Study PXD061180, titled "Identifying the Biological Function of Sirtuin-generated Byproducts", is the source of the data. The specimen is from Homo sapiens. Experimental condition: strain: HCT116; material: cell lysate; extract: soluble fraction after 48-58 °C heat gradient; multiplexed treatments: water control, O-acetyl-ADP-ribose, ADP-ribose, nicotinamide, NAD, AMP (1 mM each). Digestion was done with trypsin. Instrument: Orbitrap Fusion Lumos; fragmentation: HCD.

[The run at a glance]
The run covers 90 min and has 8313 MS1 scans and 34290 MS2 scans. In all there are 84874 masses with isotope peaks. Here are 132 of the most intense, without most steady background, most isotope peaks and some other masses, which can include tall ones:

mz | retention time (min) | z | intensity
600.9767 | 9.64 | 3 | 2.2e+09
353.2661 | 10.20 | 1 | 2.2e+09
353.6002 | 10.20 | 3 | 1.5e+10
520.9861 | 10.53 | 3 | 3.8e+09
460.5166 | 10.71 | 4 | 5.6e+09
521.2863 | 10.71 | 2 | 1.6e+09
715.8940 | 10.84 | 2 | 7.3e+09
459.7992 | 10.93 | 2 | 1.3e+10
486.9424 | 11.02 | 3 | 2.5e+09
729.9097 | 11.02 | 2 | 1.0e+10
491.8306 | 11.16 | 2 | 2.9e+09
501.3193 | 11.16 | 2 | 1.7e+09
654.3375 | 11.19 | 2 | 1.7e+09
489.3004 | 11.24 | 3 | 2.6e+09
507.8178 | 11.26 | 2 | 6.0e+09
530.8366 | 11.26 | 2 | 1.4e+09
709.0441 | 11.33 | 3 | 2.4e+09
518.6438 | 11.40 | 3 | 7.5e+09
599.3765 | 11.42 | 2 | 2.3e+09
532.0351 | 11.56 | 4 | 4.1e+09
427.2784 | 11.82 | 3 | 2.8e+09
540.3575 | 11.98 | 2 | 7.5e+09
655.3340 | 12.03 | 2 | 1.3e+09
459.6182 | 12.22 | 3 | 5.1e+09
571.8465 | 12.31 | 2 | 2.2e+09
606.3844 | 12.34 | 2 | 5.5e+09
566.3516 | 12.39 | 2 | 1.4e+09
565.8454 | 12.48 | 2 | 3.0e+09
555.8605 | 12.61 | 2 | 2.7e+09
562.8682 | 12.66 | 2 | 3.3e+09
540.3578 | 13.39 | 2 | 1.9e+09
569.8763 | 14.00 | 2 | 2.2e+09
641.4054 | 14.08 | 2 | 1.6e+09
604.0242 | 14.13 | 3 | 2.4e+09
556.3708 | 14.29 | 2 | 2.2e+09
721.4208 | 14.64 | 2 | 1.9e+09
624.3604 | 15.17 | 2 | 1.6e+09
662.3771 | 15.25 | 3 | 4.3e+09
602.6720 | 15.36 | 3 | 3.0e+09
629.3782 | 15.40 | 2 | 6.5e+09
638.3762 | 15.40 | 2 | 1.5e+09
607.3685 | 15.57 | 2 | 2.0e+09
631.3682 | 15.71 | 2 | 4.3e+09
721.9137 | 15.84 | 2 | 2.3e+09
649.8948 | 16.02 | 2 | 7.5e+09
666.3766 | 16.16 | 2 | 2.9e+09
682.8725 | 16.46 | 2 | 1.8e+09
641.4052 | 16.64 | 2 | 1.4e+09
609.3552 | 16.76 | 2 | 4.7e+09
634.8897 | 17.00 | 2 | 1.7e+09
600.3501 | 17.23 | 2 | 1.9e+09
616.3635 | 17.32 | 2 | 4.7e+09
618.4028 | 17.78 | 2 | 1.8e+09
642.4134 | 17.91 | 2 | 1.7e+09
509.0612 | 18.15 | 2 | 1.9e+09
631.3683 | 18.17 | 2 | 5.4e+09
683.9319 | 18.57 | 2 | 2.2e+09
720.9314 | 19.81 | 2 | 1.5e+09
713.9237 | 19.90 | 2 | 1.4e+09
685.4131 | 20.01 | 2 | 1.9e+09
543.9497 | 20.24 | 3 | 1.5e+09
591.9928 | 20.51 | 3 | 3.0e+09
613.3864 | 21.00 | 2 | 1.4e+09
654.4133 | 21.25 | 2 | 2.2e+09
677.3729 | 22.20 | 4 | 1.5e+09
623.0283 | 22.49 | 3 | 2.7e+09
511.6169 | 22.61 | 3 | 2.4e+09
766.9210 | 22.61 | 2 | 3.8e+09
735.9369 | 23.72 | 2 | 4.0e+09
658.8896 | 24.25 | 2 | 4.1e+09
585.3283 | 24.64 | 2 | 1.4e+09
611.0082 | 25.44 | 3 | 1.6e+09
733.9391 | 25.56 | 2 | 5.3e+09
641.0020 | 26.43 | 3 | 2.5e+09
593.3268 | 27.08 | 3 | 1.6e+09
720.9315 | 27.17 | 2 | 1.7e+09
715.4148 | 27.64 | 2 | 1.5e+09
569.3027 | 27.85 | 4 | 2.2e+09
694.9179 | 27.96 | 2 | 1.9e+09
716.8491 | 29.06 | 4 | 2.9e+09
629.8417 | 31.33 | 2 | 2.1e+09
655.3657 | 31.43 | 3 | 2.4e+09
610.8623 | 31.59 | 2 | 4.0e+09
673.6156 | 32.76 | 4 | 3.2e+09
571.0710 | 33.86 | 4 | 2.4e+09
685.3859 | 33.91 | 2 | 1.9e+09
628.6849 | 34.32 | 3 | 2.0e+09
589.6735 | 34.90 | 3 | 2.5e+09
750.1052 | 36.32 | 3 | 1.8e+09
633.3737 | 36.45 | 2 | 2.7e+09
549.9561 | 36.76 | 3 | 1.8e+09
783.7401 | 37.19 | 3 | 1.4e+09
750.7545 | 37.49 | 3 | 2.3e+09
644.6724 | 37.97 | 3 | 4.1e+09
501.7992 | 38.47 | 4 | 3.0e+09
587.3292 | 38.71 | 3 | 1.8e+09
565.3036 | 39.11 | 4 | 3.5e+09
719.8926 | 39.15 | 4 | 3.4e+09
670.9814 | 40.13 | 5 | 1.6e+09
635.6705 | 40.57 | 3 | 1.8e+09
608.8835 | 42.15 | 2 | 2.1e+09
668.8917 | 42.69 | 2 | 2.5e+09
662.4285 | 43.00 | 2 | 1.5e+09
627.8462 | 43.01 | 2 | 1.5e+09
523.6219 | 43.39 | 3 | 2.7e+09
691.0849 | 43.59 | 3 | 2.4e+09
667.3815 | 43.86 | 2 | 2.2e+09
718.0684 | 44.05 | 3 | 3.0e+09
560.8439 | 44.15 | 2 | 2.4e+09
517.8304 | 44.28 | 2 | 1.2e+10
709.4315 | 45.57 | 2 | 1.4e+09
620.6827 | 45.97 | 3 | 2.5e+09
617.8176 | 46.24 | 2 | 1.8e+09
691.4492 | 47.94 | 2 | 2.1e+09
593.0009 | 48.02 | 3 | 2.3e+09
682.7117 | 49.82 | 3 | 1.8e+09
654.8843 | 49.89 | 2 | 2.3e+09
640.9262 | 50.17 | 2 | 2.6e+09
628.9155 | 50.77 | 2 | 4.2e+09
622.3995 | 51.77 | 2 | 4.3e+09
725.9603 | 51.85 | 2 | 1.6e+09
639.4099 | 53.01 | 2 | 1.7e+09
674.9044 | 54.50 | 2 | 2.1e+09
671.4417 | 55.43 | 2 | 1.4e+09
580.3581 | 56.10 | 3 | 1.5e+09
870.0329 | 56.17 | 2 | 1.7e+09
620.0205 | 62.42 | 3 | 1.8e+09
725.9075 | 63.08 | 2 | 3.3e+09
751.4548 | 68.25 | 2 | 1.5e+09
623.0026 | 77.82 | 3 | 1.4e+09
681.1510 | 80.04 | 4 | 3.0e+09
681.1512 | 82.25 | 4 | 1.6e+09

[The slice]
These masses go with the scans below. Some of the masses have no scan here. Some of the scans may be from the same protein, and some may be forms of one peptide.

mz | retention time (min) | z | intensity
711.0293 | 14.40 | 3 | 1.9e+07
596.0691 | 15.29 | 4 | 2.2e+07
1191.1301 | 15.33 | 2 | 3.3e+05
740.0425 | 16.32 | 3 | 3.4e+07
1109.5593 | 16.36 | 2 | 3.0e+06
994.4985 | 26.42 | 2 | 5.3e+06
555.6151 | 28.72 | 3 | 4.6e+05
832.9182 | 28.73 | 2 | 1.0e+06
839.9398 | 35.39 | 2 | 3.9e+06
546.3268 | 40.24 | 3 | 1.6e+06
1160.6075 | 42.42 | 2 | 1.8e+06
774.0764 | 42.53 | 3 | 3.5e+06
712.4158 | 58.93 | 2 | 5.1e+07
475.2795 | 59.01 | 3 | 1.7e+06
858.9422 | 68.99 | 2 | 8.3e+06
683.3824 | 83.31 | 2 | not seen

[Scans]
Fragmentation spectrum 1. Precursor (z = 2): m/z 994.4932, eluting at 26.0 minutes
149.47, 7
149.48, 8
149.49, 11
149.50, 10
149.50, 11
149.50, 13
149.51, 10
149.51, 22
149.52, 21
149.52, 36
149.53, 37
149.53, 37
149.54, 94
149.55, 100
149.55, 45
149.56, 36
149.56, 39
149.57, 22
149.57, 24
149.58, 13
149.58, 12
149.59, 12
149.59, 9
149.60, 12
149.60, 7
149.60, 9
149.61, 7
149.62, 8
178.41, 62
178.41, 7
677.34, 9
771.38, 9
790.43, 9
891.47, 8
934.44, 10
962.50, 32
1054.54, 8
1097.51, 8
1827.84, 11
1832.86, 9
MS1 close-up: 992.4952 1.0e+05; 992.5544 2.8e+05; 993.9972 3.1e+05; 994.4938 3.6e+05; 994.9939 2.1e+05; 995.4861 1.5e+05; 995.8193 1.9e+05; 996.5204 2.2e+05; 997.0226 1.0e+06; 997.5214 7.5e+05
Peak identities:
y3 771.38
y4 934.44
y5 1097.51
b3 677.34
b4 790.43
b5 891.47
b6 1054.54
Suggested sequence: (tmtpro)-ENELTYYC(cam)C(cam)K(tmtpro)
Match confidence: probable, 90%
Protein: CD59 glycoprotein (CD59, P13987)

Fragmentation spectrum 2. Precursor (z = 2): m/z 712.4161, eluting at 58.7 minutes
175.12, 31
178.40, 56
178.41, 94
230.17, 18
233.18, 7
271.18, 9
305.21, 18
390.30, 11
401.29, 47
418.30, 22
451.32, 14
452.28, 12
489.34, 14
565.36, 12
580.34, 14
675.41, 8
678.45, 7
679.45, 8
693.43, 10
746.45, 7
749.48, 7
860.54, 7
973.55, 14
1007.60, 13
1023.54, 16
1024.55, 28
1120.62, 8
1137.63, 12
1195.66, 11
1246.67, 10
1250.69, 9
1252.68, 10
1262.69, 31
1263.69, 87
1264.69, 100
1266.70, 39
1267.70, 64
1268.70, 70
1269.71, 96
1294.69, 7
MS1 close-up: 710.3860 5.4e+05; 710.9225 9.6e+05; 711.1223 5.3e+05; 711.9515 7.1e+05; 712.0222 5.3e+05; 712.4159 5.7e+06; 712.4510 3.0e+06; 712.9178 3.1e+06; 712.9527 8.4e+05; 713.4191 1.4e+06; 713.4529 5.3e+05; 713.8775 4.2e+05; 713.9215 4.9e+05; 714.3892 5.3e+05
Peak identities:
y1 175.12
y3 401.29
b1 452.28
b2 580.34
b3 693.43
b6 1023.54
y2-NH3 271.18
b3-H2O 675.41
cleaved tag 305.21
Suggested sequence: (tmtpro)-FQLQSDLLR
Match confidence: probable, 90%
Protein: Galactose mutarotase (GALM, Q96C23)

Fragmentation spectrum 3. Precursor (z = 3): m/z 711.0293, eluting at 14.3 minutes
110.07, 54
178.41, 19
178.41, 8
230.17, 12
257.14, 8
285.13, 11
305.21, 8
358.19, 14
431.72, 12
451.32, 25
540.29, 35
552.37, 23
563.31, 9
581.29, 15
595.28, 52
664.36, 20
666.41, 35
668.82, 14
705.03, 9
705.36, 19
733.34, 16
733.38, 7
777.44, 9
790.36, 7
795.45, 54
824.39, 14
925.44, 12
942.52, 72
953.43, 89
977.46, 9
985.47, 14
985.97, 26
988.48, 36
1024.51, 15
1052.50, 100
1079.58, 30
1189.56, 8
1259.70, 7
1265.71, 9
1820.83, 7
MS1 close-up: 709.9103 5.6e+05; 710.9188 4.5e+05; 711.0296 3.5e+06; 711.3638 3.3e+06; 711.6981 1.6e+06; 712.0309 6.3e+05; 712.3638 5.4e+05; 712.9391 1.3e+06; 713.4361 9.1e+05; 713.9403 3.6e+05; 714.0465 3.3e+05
Peak identities:
y1 451.32
y2 552.37
y3 666.41
y4 795.45
y5 942.52
y6 1079.58
y6²⁺ 540.29
b3 563.31
b4 664.36
b5 824.39
b6 953.43
b7 1052.50
b8 1189.56
b8²⁺ 595.28
b9²⁺ 668.82
b10²⁺ 733.34
b11²⁺ 790.36
y4-H2O 777.44
a6 925.44
a7 1024.51
precursor-H2O³⁺ 705.03
precursor-NH3³⁺ 705.36
int(HF-CO) 257.14
int(HF) 285.13
immonium H 110.07
cleaved tag 305.21
Suggested sequence: (tmtpro)-GSNTC(cam)EVHFENTK(tmtpro)
Match confidence: confident, 99%
Protein: Complex I assembly factor ACAD9, mitochondrial (ACAD9, Q9H845)

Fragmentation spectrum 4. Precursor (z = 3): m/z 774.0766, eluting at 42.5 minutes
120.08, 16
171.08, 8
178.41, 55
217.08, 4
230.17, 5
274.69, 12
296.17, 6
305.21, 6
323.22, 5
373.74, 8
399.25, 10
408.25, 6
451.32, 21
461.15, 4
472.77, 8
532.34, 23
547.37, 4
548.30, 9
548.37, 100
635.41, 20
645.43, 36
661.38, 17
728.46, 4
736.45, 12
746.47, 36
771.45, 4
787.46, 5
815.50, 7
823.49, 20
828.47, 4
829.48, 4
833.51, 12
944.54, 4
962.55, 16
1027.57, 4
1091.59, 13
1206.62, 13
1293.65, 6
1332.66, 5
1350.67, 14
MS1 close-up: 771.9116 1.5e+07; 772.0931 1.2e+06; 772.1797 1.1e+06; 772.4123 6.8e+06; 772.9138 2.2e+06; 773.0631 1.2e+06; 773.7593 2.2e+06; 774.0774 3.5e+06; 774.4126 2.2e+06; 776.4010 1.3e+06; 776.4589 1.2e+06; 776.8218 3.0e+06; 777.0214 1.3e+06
Peak identities:
y1 451.32
y2 548.37
y2²⁺ 274.69
y3 635.41
y4 736.45
y5 823.49
y7 1027.57
b3 532.34
b4 645.43
b5 746.47
b6 833.51
b7 962.55
b8 1091.59
b9 1206.62
b10 1293.65
b11 1350.67
b5-H2O 728.46
b6-H2O 815.50
b7-H2O 944.54
b11-H2O 1332.66
int(SE) 217.08
int(SEED) 461.15
immonium F 120.08
cleaved tag 305.21
Suggested sequence: (tmtpro)-GGLLTSEEDSGFSTSPK(tmtpro)
Match confidence: confident, 99%
Protein: Zinc finger protein 148 (ZNF148, Q9UQR1)

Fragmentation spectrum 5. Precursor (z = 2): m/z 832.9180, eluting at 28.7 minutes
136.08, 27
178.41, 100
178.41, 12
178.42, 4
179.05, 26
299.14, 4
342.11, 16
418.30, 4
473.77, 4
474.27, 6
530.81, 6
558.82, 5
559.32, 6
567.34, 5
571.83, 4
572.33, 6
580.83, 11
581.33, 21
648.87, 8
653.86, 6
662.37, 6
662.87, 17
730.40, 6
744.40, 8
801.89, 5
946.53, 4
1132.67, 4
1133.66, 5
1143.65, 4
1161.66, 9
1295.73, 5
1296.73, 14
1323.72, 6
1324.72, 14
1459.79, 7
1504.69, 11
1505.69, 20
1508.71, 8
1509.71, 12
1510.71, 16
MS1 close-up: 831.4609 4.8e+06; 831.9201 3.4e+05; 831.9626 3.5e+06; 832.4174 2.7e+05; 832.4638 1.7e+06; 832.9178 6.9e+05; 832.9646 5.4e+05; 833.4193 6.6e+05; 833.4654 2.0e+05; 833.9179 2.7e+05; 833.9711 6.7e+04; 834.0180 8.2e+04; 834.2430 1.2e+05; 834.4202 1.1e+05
Peak identities:
y1 179.05
y2 342.11
b1 418.30
b5 946.53
b5²⁺ 473.77
b7²⁺ 580.83
b8 1323.72
b8²⁺ 662.37
b7-H2O²⁺ 571.83
a8 1295.73
immonium Y 136.08
Suggested sequence: (tmtpro)-LRENELTYYC(cam)
Match confidence: confident, 99%
Protein: CD59 glycoprotein (CD59, P13987)

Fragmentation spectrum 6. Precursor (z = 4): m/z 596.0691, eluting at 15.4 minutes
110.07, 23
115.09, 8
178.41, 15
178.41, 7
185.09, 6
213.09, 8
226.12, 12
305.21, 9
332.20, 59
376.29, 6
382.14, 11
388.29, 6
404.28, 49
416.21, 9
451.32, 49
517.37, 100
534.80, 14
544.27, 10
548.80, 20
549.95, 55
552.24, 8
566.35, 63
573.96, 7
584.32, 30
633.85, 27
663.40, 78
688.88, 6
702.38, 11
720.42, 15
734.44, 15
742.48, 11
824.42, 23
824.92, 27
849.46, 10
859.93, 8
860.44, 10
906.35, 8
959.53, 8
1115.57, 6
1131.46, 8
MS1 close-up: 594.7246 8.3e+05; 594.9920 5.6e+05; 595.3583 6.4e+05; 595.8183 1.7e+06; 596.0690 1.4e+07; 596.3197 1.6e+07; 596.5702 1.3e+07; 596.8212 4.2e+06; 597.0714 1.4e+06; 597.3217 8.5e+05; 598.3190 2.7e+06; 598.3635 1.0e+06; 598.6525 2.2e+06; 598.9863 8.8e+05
Peak identities:
y1 451.32
y2 566.35
y3 663.40
y3²⁺ 332.20
y4 734.44
y5 849.46
y7 1115.57
b1 404.28
b2 517.37
b4 742.48
b6 959.53
b7²⁺ 548.80
b8²⁺ 584.32
b9²⁺ 633.85
b10²⁺ 702.38
b12²⁺ 824.42
b12³⁺ 549.95
b13²⁺ 859.93
a1 376.29
int(PD-CO) 185.09
int(PD) 213.09
int(PQ) 226.12
int(HED) 382.14
immonium H 110.07
cleaved tag 305.21
b12²⁺ isotope 824.92
b13²⁺ isotope 860.44
Suggested sequence: (tmtpro)-VLPQC(cam)GHAVHEDAPDK(tmtpro)
Match confidence: confident, 99%
Protein: Protein phosphatase methylesterase 1 (PPME1, Q9Y570)

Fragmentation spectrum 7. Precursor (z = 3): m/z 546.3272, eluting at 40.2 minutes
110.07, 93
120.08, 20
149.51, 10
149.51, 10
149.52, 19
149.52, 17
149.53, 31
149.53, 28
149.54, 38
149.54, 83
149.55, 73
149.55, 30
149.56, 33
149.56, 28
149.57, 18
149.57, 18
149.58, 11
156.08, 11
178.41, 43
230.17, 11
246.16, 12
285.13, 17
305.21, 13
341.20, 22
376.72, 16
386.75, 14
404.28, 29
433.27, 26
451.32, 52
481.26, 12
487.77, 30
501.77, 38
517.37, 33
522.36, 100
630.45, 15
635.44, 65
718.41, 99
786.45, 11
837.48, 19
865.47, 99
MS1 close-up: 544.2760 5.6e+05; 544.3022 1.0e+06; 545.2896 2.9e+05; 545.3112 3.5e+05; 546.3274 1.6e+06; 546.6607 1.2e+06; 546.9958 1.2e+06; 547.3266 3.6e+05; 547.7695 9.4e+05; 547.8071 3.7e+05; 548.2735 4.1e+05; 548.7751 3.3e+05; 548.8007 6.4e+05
Peak identities:
y1 451.32
y2 522.36
y3 635.44
y4²⁺ 386.75
b1 433.27
b4 718.41
b5 865.47
b6²⁺ 501.77
a5 837.48
int(FH) 285.13
immonium H 110.07
immonium F 120.08
cleaved tag 305.21
Suggested sequence: (tmtpro)-QLGDFHLAK(tmtpro)
Match confidence: confident, 99%
Protein: Katanin-interacting protein (KATNIP, O60303)

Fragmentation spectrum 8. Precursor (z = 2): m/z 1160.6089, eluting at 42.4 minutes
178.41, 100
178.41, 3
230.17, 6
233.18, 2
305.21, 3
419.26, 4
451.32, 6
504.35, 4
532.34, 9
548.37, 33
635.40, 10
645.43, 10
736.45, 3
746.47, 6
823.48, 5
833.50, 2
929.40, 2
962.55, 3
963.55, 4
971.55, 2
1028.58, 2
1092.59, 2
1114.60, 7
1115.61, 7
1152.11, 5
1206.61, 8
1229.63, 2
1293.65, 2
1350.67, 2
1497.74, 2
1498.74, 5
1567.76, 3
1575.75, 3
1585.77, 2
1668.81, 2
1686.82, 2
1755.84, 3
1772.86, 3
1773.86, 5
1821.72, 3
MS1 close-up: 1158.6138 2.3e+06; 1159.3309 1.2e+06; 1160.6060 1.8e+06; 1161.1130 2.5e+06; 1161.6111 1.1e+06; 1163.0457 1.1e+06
Same neutral mass as scan 4, at another charge and at about the same time. The peaks in common include that scan's b9, b10, b11, y1, y2, y3, y4 and y5.
Peak identities:
y1 451.32
y2 548.37
y3 635.40
y4 736.45
y5 823.48
y8 1114.60
y9 1229.63
b2 419.26
b3 532.34
b4 645.43
b5 746.47
b6 833.50
b7 962.55
b9 1206.61
b10 1293.65
b11 1350.67
b12 1497.74
b15 1772.86
a3 504.35
precursor-NH3²⁺ 1152.11
cleaved tag 305.21
y8 isotope 1115.61
b15 isotope 1773.86
Suggested sequence: (tmtpro)-GGLLTSEEDSGFSTSPK(tmtpro)
Match confidence: confident, 99%
Protein: Zinc finger protein 148 (ZNF148, Q9UQR1)

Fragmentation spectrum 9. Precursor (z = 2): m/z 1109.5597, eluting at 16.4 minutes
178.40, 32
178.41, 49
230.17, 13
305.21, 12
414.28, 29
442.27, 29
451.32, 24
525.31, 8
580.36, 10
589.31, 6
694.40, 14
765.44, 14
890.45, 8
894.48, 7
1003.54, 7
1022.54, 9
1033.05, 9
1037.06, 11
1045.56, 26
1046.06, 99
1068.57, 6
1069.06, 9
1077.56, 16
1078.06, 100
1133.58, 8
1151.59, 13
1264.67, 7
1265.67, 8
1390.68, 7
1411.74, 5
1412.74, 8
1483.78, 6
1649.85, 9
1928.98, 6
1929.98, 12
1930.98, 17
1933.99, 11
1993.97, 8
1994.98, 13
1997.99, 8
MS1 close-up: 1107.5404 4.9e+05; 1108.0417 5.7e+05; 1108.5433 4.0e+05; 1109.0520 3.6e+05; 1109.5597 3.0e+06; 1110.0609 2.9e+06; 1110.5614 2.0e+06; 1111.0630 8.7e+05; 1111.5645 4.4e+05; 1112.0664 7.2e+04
Peak identities:
y1 451.32
y2 580.36
y3 694.40
y4 765.44
y5 894.48
y6 1022.54
y7 1151.59
y8 1264.67
y9 1411.74
b1 442.27
b2 589.31
y7-H2O 1133.58
b2-CH4SO 525.31
b5-CH4SO 890.45
b6-CH4SO 1003.54
a1 414.28
precursor-CH4SO²⁺ 1077.56
cleaved tag 305.21
y8 isotope 1265.67
y9 isotope 1412.74
Suggested sequence: (tmtpro)-HM(ox)M(ox)AFIEQEANEK(tmtpro)
Match confidence: confident, 99%
Protein: V-type proton ATPase subunit E 1 (ATP6V1E1, P36543) (or a close relative)

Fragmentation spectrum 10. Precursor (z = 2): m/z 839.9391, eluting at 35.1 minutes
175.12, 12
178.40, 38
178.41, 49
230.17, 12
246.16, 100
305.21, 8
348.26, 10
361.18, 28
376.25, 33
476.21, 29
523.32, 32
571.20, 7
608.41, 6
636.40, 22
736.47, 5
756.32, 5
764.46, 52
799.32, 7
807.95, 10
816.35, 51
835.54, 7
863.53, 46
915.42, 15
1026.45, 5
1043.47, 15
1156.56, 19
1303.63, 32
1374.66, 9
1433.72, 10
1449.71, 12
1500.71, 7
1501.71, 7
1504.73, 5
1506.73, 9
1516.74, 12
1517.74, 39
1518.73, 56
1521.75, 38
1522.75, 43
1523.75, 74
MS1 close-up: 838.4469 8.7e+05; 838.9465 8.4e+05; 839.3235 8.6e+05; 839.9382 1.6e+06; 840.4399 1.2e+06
Peak identities:
y1 175.12
y2 246.16
y3 361.18
y4 476.21
y7 816.35
y8 915.42
y9 1043.47
y10 1156.56
y11 1303.63
b1 376.25
b2 523.32
b3 636.40
b4 764.46
b5 863.53
b10 1433.72
y7-NH3 799.32
y9-NH3 1026.45
a1 348.26
a3 608.41
a4 736.47
a5 835.54
int(PQDDD) 571.20
cleaved tag 305.21
Suggested sequence: (tmtpro)-AFIQVPQDDDAR
Match confidence: confident, 99%
Protein: Staphylococcal nuclease domain-containing protein 1 (SND1, Q7KZF4)

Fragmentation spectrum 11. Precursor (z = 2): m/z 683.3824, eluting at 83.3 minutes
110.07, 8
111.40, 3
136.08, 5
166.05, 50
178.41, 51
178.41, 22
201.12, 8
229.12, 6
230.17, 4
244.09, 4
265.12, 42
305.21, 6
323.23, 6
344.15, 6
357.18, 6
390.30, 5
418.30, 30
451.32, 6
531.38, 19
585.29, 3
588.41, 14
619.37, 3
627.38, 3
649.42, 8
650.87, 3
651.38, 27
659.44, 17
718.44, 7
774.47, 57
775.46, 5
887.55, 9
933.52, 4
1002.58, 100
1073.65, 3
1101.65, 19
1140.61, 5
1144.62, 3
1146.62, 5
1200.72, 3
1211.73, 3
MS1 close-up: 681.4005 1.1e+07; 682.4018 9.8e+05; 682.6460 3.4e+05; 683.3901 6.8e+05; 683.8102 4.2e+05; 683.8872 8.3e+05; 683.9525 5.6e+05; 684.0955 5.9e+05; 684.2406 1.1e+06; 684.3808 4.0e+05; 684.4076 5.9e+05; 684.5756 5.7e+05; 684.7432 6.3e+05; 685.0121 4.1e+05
Peak identities:
y1 166.05
y2 265.12
b1 418.30
b2 531.38
b3 588.41
b4 659.44
b5 774.47
b6 887.55
b7 1002.58
b8 1101.65
b9 1200.72
y2-CH4SO 201.12
a1 390.30
a8 1073.65
int(DL) 229.12
int(GAD) 244.09
int(DLD) 344.15
int(LGAD) 357.18
cleaved tag 305.21
Suggested sequence: (tmtpro)-ILGADLDVVM(ox)
Match confidence: confident, 99%
Protein: NADPH--cytochrome P450 reductase (POR, P16435)

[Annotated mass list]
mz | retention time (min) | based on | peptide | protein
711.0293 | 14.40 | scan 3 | (tmtpro)-GSNTC(cam)EVHFENTK(tmtpro) | ACAD9
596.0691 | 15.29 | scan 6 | (tmtpro)-VLPQC(cam)GHAVHEDAPDK(tmtpro) | PPME1
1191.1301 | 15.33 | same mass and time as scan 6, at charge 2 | (tmtpro)-VLPQC(cam)GHAVHEDAPDK(tmtpro) | PPME1
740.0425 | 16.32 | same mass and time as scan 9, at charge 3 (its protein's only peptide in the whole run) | (tmtpro)-HM(ox)M(ox)AFIEQEANEK(tmtpro) | ATP6V1E1 (or a close relative) (rests on one peptide)
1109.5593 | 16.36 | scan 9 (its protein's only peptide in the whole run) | (tmtpro)-HM(ox)M(ox)AFIEQEANEK(tmtpro) | ATP6V1E1 (or a close relative) (rests on one peptide)
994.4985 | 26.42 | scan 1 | (tmtpro)-ENELTYYC(cam)C(cam)K(tmtpro) | CD59
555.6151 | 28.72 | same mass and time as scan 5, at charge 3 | (tmtpro)-LRENELTYYC(cam) | CD59
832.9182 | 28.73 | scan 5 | (tmtpro)-LRENELTYYC(cam) | CD59
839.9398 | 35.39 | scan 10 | (tmtpro)-AFIQVPQDDDAR | SND1
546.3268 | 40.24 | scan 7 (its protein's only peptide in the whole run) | (tmtpro)-QLGDFHLAK(tmtpro) | KATNIP (rests on one peptide)
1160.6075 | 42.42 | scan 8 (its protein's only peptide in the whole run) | (tmtpro)-GGLLTSEEDSGFSTSPK(tmtpro) | ZNF148 (rests on one peptide)
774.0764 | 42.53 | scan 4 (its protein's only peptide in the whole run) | (tmtpro)-GGLLTSEEDSGFSTSPK(tmtpro) | ZNF148 (rests on one peptide)
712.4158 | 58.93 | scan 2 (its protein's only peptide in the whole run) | (tmtpro)-FQLQSDLLR | GALM (rests on one peptide)
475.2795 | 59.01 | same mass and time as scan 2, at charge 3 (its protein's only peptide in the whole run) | (tmtpro)-FQLQSDLLR | GALM (rests on one peptide)
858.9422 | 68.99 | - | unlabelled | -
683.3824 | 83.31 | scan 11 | (tmtpro)-ILGADLDVVM(ox) | POR

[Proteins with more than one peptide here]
- Scans 1 and 5: 2 peptides of CD59 glycoprotein (CD59, P13987). These scans cover residues 79-90 of its 128 residues.